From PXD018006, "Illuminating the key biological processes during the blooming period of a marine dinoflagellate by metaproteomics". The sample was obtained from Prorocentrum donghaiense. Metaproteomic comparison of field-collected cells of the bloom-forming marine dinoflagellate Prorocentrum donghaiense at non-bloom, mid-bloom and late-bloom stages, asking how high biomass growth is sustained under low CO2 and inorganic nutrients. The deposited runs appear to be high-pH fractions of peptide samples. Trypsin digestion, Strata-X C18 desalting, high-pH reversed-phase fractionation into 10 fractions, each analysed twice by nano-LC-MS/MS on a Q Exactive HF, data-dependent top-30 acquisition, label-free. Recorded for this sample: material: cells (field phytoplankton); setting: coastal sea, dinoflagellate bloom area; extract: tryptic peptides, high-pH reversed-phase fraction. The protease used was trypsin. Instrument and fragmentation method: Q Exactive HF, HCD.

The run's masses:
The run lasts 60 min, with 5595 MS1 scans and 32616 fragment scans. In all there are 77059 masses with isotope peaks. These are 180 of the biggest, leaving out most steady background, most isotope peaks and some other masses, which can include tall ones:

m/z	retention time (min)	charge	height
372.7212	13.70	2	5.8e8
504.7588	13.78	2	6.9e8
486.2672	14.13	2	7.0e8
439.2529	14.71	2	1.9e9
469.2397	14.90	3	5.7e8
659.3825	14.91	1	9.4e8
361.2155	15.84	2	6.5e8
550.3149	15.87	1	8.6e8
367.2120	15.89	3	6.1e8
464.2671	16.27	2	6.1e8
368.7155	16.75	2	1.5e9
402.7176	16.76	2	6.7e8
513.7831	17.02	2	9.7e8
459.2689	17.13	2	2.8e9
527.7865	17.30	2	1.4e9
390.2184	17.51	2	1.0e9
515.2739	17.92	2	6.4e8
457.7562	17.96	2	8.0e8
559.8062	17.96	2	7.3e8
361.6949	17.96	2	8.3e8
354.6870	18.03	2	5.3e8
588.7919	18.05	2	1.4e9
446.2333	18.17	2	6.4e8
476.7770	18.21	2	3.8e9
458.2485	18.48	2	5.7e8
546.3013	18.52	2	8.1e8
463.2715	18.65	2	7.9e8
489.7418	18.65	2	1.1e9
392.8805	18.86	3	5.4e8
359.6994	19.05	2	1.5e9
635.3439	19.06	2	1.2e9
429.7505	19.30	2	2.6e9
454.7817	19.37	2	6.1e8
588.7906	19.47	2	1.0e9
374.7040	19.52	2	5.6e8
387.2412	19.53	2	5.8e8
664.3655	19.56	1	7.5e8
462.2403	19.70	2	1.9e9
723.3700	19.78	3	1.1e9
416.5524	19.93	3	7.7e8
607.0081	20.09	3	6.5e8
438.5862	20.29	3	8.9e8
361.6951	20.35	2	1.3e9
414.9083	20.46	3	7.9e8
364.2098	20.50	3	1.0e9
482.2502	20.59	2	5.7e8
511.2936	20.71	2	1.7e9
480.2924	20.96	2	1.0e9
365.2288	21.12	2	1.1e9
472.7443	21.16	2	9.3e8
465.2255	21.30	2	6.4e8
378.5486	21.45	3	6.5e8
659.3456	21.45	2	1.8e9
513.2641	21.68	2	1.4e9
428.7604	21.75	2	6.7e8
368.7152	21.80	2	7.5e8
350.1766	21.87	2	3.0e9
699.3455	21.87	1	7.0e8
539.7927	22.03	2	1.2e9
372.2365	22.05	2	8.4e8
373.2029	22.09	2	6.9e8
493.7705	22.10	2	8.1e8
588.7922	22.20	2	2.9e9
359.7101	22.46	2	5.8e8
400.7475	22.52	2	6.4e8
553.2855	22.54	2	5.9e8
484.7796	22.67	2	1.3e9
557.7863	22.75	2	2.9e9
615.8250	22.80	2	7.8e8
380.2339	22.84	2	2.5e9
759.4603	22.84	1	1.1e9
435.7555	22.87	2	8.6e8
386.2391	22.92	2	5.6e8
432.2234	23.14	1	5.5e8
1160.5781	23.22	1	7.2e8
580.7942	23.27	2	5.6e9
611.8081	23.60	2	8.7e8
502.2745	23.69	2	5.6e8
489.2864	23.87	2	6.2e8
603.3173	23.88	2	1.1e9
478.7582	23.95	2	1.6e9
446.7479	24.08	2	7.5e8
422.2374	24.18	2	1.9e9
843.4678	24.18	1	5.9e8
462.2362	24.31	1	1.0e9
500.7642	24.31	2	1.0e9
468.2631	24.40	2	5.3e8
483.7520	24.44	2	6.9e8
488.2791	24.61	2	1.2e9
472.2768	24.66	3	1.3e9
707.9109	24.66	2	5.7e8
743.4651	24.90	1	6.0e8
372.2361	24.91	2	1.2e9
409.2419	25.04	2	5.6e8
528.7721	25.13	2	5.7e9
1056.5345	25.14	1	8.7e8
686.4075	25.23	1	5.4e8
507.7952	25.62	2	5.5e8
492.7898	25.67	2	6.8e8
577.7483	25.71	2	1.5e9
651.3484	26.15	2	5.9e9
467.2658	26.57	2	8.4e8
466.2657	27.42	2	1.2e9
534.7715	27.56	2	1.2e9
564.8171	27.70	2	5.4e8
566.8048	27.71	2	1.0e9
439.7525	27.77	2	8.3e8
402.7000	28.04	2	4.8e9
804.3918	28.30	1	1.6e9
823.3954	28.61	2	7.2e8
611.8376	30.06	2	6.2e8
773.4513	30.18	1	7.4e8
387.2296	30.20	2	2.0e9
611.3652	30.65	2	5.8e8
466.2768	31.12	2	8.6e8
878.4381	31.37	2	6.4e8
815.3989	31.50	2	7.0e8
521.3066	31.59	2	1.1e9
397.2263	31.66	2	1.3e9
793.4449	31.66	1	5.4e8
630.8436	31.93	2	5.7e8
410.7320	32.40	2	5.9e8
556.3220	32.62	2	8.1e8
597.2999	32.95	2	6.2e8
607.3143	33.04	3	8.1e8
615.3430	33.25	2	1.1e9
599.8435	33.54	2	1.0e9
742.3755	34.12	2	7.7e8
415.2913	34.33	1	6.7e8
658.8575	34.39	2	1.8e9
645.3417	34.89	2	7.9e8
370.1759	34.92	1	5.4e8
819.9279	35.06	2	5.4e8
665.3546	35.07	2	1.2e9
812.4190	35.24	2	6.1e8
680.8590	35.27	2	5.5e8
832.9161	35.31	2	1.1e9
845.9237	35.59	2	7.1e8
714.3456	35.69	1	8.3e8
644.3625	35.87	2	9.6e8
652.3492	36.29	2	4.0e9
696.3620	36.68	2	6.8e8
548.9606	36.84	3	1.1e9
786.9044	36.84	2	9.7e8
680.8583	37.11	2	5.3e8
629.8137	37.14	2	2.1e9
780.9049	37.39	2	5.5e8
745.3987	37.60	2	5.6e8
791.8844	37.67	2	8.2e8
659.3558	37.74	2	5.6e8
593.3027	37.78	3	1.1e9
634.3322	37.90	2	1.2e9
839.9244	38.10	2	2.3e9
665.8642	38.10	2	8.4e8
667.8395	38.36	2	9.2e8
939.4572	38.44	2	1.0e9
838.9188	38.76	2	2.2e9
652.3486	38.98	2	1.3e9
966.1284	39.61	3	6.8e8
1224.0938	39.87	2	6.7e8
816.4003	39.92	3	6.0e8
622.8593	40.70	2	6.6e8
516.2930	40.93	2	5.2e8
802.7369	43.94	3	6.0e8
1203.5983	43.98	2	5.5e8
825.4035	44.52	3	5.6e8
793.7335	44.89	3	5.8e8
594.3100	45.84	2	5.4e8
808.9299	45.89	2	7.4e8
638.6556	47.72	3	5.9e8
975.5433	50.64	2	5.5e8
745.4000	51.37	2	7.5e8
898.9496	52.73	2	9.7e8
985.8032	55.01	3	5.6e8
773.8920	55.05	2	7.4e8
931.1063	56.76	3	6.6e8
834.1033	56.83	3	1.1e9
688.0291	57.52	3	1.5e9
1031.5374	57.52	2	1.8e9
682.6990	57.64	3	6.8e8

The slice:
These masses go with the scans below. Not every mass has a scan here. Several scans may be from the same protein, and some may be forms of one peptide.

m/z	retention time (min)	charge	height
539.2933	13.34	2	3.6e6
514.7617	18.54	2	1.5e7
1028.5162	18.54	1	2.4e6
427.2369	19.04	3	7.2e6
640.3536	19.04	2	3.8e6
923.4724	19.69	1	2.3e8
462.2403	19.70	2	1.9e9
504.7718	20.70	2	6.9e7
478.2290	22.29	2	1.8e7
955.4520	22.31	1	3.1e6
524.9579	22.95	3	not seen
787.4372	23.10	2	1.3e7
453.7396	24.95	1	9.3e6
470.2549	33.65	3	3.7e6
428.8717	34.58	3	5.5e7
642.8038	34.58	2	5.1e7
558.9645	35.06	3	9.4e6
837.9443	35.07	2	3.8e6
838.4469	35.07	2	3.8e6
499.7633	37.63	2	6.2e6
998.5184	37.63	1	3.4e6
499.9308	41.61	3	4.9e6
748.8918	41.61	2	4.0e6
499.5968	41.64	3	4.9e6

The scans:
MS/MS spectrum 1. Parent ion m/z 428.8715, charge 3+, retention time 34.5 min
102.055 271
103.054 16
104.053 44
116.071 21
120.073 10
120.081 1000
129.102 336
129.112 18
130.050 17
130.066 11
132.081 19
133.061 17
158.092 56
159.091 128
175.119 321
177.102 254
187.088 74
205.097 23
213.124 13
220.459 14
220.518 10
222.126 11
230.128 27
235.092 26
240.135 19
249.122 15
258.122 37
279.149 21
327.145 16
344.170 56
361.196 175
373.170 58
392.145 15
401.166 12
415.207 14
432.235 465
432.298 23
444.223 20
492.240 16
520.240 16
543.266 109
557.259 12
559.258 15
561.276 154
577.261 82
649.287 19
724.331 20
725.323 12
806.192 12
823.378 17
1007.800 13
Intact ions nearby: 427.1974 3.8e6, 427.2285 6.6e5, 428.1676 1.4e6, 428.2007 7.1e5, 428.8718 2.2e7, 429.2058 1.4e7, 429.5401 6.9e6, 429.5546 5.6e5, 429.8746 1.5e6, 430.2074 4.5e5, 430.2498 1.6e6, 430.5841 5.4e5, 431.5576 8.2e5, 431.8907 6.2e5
Interpretation: GFKEDFEAWR
Est. probability: 0.99
Assignments: 102.055 imm(E) | 120.081 imm(F) | 129.112 imm(R) | 158.092 y1-NH3 | 159.091 imm(W) | 175.119 y1 | 177.102 a2 | 187.088 b2-H2O | 205.097 b2 | 230.128 int(AW-CO) | 258.122 int(AW) | 344.170 y2-NH3 | 361.196 y2 | 373.170 int(KED) | 392.145 int(EDF) | 415.207 y3-NH3 | 432.235 y3 | 444.223 b4-H2O | 520.240 int(FKED) | 543.266 y4-H2O | 559.258 b5-H2O | 561.276 y4 | 577.261 b5 | 724.331 b6 | 823.378 y6

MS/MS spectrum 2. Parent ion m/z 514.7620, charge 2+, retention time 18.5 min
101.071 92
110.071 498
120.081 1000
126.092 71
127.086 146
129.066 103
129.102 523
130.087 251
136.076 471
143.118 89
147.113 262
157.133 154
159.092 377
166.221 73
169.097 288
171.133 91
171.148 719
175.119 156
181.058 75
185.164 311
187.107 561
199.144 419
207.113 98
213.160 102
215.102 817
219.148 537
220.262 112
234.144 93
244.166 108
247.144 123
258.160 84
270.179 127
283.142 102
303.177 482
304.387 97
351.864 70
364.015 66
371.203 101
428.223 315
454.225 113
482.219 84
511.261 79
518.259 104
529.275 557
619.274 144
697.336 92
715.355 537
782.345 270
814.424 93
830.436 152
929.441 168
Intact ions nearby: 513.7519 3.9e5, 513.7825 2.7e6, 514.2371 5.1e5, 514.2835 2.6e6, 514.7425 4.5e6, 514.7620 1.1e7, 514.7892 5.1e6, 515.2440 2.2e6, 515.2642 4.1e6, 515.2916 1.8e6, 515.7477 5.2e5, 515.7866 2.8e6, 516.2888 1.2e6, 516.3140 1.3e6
Interpretation: VDVWTGHSK
Est. probability: 0.99
Assignments: 110.071 imm(H) | 129.102 y1-H2O | 130.087 y1-NH3 | 147.113 y1 | 159.092 imm(W) | 187.107 a2 | 215.102 b2 | 234.144 y2 | 371.203 y3 | 428.223 y4 | 511.261 y5-H2O | 529.275 y5 | 697.336 y6-H2O | 715.355 y6 | 814.424 y7 | 929.441 y8

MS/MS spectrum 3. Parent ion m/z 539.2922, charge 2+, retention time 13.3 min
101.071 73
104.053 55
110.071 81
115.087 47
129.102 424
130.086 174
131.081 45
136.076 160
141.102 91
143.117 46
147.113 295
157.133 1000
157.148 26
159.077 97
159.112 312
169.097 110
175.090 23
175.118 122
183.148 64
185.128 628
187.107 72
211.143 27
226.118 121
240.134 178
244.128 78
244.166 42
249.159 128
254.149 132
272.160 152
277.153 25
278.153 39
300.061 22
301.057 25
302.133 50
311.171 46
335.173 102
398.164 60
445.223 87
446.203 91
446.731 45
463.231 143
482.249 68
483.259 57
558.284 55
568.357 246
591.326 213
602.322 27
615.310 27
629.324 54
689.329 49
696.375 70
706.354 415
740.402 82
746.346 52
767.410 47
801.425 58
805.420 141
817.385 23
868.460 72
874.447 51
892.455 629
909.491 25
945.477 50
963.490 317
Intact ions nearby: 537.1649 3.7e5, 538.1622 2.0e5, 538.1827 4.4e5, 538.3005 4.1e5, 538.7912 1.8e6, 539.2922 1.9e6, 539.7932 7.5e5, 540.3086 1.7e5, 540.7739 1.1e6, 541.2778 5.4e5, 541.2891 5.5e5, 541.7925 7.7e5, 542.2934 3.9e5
Interpretation: IASVDKQGMK selected as M+1
Est. probability: 0.99
Assignments: 101.071 imm(Q) | 104.053 imm(M) | 129.102 y1-H2O | 130.086 y1-NH3 | 131.081 int(AS-CO) | 147.113 y1 | 157.133 a2 | 159.077 int(AS) | 159.112 int(SV-CO) | 169.097 int(SV-H2O) | 185.128 b2 | 187.107 int(SV) | 244.128 int(DK) | 244.166 a3 | 254.149 b3-H2O | 272.160 b3 | 278.153 y2 | 302.133 int(SVD) | 335.173 y3 | 445.223 y4-H2O | 446.203 y4-NH3 | 446.731 y8²⁺ | 463.231 y4 | 482.249 y9²⁺ | 591.326 y5 | 689.329 y6-NH3 | 706.354 y6 | 805.420 y7 | 874.447 y8-H2O | 892.455 y8 | 945.477 y9-H2O | 963.490 y9

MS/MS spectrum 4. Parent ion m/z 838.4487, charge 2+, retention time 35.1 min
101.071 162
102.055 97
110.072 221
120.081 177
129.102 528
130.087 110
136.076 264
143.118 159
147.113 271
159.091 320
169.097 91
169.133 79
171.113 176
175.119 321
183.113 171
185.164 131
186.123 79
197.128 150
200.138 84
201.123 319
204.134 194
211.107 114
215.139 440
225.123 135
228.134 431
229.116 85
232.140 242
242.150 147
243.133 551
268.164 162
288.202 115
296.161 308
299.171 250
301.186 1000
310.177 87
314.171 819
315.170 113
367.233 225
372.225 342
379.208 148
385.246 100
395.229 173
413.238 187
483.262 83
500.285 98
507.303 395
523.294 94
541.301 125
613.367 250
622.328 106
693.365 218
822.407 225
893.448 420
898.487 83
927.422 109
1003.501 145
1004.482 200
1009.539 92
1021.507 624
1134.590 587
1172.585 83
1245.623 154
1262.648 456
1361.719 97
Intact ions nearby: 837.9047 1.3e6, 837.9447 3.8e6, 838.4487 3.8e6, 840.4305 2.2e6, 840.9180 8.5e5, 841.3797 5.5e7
Interpretation: ELAVQIQAEADKFGR selected as M+1
Est. probability: 0.99
Assignments: 101.071 imm(Q) | 102.055 a1 | 120.081 imm(F) | 143.118 int(AV-CO) | 171.113 int(AV) | 175.119 y1 | 200.138 int(VQ-CO) | 215.139 a2 | 225.123 b2-H2O | 228.134 int(VQ) | 232.140 y2 | 242.150 int(QI) | 243.133 b2 | 296.161 b3-H2O | 299.171 int(AVQ) | 314.171 b3 | 379.208 y3 | 385.246 a4 | 395.229 b4-H2O | 413.238 b4 | 507.303 y4 | 541.301 b5 | 622.328 y5 | 693.365 y6 | 822.407 y7 | 893.448 y8 | 1003.501 y9-H2O | 1004.482 y9-NH3 | 1021.507 y9 | 1134.590 y10 | 1245.623 y11-NH3 | 1262.648 y11 | 1361.719 y12

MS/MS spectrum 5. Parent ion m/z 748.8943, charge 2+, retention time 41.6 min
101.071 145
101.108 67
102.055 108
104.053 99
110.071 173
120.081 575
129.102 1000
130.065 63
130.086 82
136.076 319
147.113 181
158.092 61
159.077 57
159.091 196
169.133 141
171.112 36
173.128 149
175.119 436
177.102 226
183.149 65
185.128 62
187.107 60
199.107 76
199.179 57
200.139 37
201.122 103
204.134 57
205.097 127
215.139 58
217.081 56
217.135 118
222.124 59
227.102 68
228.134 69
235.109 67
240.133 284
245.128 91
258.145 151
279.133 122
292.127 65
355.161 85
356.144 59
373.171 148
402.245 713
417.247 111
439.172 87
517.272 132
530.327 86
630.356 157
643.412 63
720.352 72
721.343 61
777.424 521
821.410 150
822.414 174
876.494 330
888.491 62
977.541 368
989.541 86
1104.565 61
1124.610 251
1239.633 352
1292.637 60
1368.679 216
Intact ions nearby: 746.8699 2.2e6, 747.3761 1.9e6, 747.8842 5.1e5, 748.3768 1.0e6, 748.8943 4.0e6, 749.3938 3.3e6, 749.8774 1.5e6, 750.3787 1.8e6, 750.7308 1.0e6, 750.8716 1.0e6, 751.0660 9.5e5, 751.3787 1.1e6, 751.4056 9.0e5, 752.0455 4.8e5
Interpretation: KEDFTVFIDGGIR
Est. probability: 0.99
Assignments: 101.108 a1 | 102.055 imm(E) | 120.081 imm(F) | 158.092 y1-NH3 | 171.112 int(GI) | 173.128 int(TV-CO) | 175.119 y1 | 201.122 int(TV) | 228.134 int(GGI) | 240.133 b2-H2O | 258.145 b2 | 355.161 b3-H2O | 356.144 b3-NH3 | 373.171 b3 | 402.245 y4 | 517.272 y5 | 630.356 y6 | 720.352 b6 | 777.424 y7 | 876.494 y8 | 977.541 y9 | 1124.610 y10 | 1239.633 y11 | 1368.679 y12

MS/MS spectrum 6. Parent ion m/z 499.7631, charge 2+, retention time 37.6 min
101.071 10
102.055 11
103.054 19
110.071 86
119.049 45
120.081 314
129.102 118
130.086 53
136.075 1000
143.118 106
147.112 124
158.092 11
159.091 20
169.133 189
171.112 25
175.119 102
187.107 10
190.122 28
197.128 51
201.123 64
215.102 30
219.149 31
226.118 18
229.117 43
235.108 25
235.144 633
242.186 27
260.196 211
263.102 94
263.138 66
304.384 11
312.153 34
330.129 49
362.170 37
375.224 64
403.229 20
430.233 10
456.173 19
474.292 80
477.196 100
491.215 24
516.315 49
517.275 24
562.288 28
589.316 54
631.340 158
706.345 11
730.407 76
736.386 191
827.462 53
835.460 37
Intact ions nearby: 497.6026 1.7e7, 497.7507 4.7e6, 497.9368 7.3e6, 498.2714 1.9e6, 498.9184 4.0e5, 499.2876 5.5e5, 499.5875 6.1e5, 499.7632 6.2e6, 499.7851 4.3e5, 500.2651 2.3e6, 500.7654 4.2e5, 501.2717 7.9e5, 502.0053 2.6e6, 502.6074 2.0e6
Interpretation: YVFDVDLK
Est. probability: 0.99
Assignments: 120.081 imm(F) | 129.102 y1-H2O | 130.086 y1-NH3 | 136.075 imm(Y) | 147.112 y1 | 187.107 int(DV-CO) | 201.123 int(DL-CO) | 215.102 int(DV) | 229.117 int(DL) | 235.108 int(FD-CO) | 235.144 a2 | 242.186 y2-H2O | 260.196 y2 | 263.102 int(FD) | 263.138 b2 | 330.129 int(DVD) | 362.170 int(VFD) | 375.224 y3 | 474.292 y4 | 477.196 int(FDVD) | 589.316 y5 | 736.386 y6 | 835.460 y7

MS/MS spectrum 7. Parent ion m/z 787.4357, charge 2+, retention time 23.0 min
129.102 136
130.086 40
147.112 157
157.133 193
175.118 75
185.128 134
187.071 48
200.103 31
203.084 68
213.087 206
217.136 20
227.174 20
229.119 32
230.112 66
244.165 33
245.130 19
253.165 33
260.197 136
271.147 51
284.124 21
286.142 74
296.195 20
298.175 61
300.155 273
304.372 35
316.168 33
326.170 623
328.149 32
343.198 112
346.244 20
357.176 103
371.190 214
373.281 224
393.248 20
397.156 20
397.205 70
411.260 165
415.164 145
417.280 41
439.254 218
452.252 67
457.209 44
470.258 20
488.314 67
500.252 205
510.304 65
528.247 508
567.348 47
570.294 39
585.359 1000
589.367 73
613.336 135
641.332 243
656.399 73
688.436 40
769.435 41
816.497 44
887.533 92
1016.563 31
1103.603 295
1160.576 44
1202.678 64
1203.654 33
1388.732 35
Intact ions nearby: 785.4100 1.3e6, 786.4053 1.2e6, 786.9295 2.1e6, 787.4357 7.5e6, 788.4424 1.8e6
Interpretation: AIDAVSEAQVTAAAKK selected as M+1
Est. probability: 0.99
Assignments: 129.102 y1-H2O | 130.086 y1-NH3 | 147.112 y1 | 157.133 a2 | 185.128 b2 | 300.155 b3 | 343.198 a4 | 346.244 y3 | 371.190 b4 | 417.280 y4 | 452.252 b5-H2O | 470.258 b5 | 488.314 y5 | 589.367 y6 | 688.436 y7 | 816.497 y8 | 887.533 y9 | 1016.563 y10 | 1103.603 y11 | 1202.678 y12 | 1388.732 y14

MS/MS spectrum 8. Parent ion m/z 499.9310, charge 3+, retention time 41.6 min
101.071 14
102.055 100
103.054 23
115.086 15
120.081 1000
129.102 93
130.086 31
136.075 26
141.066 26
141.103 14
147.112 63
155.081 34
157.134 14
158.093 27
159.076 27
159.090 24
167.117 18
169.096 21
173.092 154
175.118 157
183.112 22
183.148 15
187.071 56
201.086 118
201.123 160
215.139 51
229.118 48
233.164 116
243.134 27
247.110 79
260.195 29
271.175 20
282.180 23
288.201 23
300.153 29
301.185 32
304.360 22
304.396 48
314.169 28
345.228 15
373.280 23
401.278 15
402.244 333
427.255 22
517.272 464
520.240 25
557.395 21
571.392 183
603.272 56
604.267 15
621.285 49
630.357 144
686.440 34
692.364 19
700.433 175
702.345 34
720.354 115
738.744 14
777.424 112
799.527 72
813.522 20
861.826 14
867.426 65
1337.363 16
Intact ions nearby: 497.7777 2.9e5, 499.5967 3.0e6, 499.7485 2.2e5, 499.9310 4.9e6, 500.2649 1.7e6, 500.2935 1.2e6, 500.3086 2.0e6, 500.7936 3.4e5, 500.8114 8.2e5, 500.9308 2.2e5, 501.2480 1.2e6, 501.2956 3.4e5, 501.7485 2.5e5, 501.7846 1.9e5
Interpretation: KEDFTVFIDGGIR selected as M+1
Est. probability: 0.99
Assignments: 102.055 imm(E) | 120.081 imm(F) | 158.093 y1-NH3 | 175.118 y1 | 183.112 int(TV-H2O) | 201.123 int(TV) | 229.118 int(ID) | 271.175 y2-NH3 | 288.201 y2 | 345.228 y3 | 402.244 y4 | 517.272 y5 | 520.240 b4 | 603.272 b5-H2O | 604.267 b5-NH3 | 621.285 b5 | 630.357 y6 | 692.364 a6 | 702.345 b6-H2O | 720.354 b6 | 777.424 y7 | 867.426 b7

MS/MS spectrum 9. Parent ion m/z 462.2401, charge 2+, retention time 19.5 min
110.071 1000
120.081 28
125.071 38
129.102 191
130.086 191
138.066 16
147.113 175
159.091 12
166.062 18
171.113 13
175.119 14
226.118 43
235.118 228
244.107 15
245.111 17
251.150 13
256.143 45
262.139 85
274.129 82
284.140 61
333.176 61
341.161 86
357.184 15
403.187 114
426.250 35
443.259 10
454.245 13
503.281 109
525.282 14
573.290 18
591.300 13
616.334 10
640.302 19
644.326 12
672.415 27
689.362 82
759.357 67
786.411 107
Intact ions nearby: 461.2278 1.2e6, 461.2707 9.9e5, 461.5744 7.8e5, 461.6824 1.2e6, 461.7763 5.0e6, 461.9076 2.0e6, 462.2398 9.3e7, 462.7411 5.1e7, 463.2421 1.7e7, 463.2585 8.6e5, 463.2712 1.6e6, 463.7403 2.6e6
Interpretation: HPWGIADK
Est. probability: 0.99
Assignments: 110.071 imm(H) | 129.102 y1-H2O | 130.086 y1-NH3 | 147.113 y1 | 159.091 imm(W) | 171.113 int(GI) | 235.118 b2 | 244.107 int(WG) | 245.111 y2-NH3 | 256.143 int(PW-CO) | 262.139 y2 | 284.140 int(PW) | 333.176 y3 | 341.161 int(PWG) | 403.187 b3-H2O | 454.245 int(PWGI) | 503.281 y5 | 525.282 int(PWGIA) | 573.290 b5-H2O | 591.300 b5 | 644.326 b6-H2O | 689.362 y6 | 759.357 b7-H2O | 786.411 y7

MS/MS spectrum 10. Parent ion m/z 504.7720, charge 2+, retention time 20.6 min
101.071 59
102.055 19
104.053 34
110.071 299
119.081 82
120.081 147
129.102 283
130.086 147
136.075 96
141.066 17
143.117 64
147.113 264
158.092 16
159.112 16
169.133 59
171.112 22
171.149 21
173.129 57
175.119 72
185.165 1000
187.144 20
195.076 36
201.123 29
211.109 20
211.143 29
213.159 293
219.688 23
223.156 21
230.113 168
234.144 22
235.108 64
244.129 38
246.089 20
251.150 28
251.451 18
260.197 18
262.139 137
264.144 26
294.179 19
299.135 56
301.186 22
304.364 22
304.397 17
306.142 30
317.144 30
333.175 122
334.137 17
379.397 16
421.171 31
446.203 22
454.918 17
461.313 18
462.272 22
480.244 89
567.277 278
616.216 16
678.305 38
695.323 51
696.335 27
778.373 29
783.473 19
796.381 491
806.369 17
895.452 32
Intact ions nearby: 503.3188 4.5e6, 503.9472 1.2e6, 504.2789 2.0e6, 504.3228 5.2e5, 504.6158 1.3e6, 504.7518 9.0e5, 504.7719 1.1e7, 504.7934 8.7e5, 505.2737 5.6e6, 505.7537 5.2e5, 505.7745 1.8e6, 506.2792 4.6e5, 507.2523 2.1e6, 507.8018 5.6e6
Interpretation: LVTQSFADK
Est. probability: 0.99
Assignments: 101.071 imm(Q) | 120.081 imm(F) | 129.102 y1-H2O | 130.086 y1-NH3 | 147.113 y1 | 173.129 int(VT-CO) | 185.165 a2 | 201.123 int(VT) | 213.159 b2 | 230.113 int(TQ) | 235.108 int(SF) | 244.129 y2-H2O | 262.139 y2 | 299.135 int(TQS-H2O) | 306.142 int(SFA) | 317.144 int(TQS) | 333.175 y3 | 334.137 int(FAD) | 421.171 int(SFAD) | 480.244 y4 | 567.277 y5 | 678.305 y6-NH3 | 778.373 y7-H2O | 796.381 y7 | 895.452 y8

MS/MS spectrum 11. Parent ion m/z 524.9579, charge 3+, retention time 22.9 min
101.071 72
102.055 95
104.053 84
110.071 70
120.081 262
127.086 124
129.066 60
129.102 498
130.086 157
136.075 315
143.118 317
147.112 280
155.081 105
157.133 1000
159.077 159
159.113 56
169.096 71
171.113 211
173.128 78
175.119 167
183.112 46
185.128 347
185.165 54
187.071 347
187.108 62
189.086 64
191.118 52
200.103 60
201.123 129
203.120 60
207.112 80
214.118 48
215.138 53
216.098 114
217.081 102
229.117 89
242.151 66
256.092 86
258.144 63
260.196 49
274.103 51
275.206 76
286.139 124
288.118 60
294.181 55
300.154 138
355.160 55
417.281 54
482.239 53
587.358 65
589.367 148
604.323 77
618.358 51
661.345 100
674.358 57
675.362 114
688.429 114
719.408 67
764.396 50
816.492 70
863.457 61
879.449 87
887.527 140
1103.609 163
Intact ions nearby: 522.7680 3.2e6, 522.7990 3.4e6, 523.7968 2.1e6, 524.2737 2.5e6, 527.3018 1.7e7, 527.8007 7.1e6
Interpretation: AIDAVSEAQVTAAAKK
Est. probability: 0.99
Assignments: 101.071 imm(Q) | 102.055 imm(E) | 129.102 y1-H2O | 130.086 y1-NH3 | 147.112 y1 | 157.133 a2 | 185.128 b2 | 214.118 int(AAA) | 258.144 int(AVS) | 275.206 y2 | 286.139 int(DAV) | 288.118 int(SEA) | 300.154 b3 | 417.281 y4 | 589.367 y6 | 688.429 y7 | 816.492 y8 | 887.527 y9 | 1103.609 y11

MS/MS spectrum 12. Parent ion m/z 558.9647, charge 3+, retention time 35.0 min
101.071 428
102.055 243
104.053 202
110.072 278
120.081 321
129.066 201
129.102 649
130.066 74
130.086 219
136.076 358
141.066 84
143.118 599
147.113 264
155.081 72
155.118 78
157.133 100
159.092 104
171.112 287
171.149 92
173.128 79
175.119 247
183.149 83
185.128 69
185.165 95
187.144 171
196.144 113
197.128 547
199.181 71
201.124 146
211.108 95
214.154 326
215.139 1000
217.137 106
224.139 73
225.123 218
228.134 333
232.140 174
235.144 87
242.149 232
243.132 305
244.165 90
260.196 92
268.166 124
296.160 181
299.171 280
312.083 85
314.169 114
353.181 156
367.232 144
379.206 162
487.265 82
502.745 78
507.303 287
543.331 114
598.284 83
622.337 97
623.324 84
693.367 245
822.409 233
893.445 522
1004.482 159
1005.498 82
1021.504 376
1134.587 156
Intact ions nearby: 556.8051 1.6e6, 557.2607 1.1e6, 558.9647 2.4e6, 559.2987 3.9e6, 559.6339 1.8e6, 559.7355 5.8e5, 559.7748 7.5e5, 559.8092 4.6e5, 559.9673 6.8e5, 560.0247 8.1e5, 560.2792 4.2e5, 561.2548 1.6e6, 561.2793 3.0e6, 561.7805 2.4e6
Interpretation: ELAVQIQAEADKFGR
Est. probability: 0.99
Assignments: 101.071 imm(Q) | 102.055 a1 | 120.081 imm(F) | 175.119 y1 | 215.139 a2 | 225.123 b2-H2O | 232.140 y2 | 243.132 b2 | 296.160 b3-H2O | 299.171 int(AVQ) | 314.169 b3 | 379.206 y3 | 502.745 y9-NH3²⁺ | 507.303 y4 | 693.367 y6 | 822.409 y7 | 893.445 y8 | 1004.482 y9-NH3 | 1021.504 y9 | 1134.587 y10

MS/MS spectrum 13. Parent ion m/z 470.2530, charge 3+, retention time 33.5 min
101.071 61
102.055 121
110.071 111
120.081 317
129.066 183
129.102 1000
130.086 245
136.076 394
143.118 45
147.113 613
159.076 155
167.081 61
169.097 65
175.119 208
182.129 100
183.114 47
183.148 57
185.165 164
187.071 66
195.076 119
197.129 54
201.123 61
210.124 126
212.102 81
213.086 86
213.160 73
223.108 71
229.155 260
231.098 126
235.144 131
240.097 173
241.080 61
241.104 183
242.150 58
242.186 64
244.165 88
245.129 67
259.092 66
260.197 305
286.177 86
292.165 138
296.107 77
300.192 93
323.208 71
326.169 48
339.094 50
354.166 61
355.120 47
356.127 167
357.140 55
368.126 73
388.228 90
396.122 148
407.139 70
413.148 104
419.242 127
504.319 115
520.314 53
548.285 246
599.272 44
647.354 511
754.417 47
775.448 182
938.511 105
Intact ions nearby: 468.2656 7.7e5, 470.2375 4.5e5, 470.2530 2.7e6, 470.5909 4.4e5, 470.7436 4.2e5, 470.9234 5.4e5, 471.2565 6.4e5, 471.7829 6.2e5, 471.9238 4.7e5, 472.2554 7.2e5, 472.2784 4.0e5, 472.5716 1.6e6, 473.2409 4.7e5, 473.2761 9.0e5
Interpretation: EEIVYKVELMR
Est. probability: 0.99
Assignments: 102.055 a1 | 136.076 imm(Y) | 175.119 y1 | 210.124 y3²⁺ | 231.098 a2 | 241.080 b2-H2O | 259.092 b2 | 354.166 b3-H2O | 388.228 y6²⁺ | 419.242 y3 | 504.319 int(IVYK) | 548.285 y4 | 647.354 y5 | 775.448 y6 | 938.511 y7

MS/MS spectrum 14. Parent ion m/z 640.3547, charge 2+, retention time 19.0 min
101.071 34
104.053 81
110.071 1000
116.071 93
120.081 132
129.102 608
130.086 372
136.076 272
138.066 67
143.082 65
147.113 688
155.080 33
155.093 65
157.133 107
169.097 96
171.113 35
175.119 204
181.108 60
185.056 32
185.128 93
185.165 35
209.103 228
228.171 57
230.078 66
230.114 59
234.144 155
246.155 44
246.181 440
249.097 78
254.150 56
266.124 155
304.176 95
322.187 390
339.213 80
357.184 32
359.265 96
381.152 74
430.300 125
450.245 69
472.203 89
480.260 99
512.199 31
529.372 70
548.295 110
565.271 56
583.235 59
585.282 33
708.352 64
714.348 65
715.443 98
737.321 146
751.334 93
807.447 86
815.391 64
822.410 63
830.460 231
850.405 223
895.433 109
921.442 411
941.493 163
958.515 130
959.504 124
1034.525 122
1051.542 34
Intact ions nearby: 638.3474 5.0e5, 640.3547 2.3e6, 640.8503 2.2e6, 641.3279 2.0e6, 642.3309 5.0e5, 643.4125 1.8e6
Interpretation: LAHQDGEVAIVK
Est. probability: 0.99
Assignments: 101.071 imm(Q) | 110.071 imm(H) | 129.102 y1-H2O | 130.086 y1-NH3 | 147.113 y1 | 157.133 a2 | 171.113 int(VA) | 181.108 int(AH-CO) | 185.128 b2 | 209.103 int(AH) | 228.171 y2-H2O | 246.181 y2 | 266.124 int(HQ) | 304.176 b3-H2O | 322.187 b3 | 359.265 y3 | 381.152 int(HQD) | 430.300 y4 | 450.245 b4 | 529.372 y5 | 548.295 y10²⁺ | 565.271 b5 | 751.334 b7 | 822.410 a8 | 830.460 y8 | 850.405 b8 | 921.442 b9 | 941.493 y9-NH3 | 958.515 y9 | 1034.525 b10

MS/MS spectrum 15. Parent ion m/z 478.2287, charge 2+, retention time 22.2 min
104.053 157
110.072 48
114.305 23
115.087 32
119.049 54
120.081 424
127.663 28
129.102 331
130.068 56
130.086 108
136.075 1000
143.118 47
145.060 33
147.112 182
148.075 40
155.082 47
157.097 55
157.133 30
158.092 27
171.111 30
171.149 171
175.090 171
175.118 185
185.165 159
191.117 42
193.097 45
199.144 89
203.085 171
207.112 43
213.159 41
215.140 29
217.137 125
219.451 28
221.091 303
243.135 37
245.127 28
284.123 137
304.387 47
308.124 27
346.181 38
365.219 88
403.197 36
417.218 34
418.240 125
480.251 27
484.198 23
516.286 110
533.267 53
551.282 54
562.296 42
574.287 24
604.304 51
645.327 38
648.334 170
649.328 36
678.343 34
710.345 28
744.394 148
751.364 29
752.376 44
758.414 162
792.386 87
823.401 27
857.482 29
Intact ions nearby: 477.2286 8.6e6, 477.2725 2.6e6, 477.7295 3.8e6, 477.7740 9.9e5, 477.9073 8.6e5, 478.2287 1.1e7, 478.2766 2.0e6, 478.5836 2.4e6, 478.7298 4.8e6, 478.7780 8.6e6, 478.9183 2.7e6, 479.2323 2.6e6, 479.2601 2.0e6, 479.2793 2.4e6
Interpretation: YGSPADFAK
Est. probability: 0.99
Assignments: 120.081 imm(F) | 129.102 y1-H2O | 130.086 y1-NH3 | 136.075 imm(Y) | 145.060 int(GS) | 147.112 y1 | 193.097 a2 | 221.091 b2 | 284.123 int(PAD) | 308.124 b3 | 365.219 y3 | 533.267 y5-H2O | 551.282 y5 | 648.334 y6 | 792.386 y8

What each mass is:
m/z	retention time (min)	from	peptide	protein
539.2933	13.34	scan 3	IASVDKQGMK selected as M+1	Mitochondrial-processing peptidase subunit alpha (A0ABN9RM74)
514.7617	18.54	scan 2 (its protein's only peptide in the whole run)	VDVWTGHSK	catechol O-methyltransferase (A0ABN9PAP4) (rests on one peptide)
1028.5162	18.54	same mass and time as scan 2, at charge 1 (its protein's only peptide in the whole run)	VDVWTGHSK	catechol O-methyltransferase (A0ABN9PAP4) (rests on one peptide)
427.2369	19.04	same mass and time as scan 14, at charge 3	LAHQDGEVAIVK	FMN hydroxy acid dehydrogenase domain-containing protein (A0ABN9WEL6)
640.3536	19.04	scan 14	LAHQDGEVAIVK	FMN hydroxy acid dehydrogenase domain-containing protein (A0ABN9WEL6)
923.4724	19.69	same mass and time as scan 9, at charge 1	HPWGIADK	Uncharacterized protein (A0ABN9UH97)
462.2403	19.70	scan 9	HPWGIADK	Uncharacterized protein (A0ABN9UH97)
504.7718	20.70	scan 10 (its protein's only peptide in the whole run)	LVTQSFADK	Acetylornithine transaminase (A0ABN9XTD4) (rests on one peptide)
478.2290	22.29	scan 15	YGSPADFAK	Mitochondrial-processing peptidase subunit alpha (A0ABN9RM74)
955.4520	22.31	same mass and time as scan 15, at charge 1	YGSPADFAK	Mitochondrial-processing peptidase subunit alpha (A0ABN9RM74)
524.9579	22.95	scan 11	AIDAVSEAQVTAAAKK	Mitochondrial-processing peptidase subunit alpha (A0ABN9RM74)
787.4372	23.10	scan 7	AIDAVSEAQVTAAAKK selected as M+1	Mitochondrial-processing peptidase subunit alpha (A0ABN9RM74)
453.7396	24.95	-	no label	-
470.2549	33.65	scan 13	EEIVYKVELMR	Mitochondrial-processing peptidase subunit alpha (A0ABN9RM74)
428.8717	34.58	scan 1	GFKEDFEAWR	Uncharacterized protein (A0ABN9UH97)
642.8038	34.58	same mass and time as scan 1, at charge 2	GFKEDFEAWR	Uncharacterized protein (A0ABN9UH97)
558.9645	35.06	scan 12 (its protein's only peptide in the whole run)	ELAVQIQAEADKFGR	Helicase ATP-binding domain-containing protein (A0ABN9WSY8) (rests on one peptide)
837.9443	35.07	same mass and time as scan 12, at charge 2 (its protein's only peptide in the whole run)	ELAVQIQAEADKFGR	Helicase ATP-binding domain-containing protein (A0ABN9WSY8) (rests on one peptide)
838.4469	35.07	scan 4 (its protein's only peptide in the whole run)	ELAVQIQAEADKFGR selected as M+1	Helicase ATP-binding domain-containing protein (A0ABN9WSY8) (rests on one peptide)
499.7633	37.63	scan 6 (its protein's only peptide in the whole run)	YVFDVDLK	Uncharacterized protein (A0ABN9WZR1) (rests on one peptide)
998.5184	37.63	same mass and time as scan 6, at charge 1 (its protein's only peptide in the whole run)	YVFDVDLK	Uncharacterized protein (A0ABN9WZR1) (rests on one peptide)
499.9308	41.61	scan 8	KEDFTVFIDGGIR selected as M+1	a variant or close relative of FMN hydroxy acid dehydrogenase domain-containing protein (A0ABN9WEL6)
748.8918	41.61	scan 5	KEDFTVFIDGGIR	a variant or close relative of FMN hydroxy acid dehydrogenase domain-containing protein (A0ABN9WEL6)
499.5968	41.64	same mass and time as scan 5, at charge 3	KEDFTVFIDGGIR	a variant or close relative of FMN hydroxy acid dehydrogenase domain-containing protein (A0ABN9WEL6)

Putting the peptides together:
- Scans 1 and 9: 2 peptides of Uncharacterized protein (PCOR1329_LOCUS48528, A0ABN9UH97, Prorocentrum cordatum). These scans cover residues 46-55 and 283-290 of its 585 residues.
- Scans 3, 7, 11, 13 and 15: 4 peptides of Mitochondrial-processing peptidase subunit alpha (PCOR1329_LOCUS22030, A0ABN9RM74, Prorocentrum cordatum). These scans cover residues 12-21, 82-92 and 276-300 of its 329 residues.
- Scans 5, 8 and 14: 2 peptides of FMN hydroxy acid dehydrogenase domain-containing protein (PCOR1329_LOCUS66617, A0ABN9WEL6, Prorocentrum cordatum) or of its close relatives.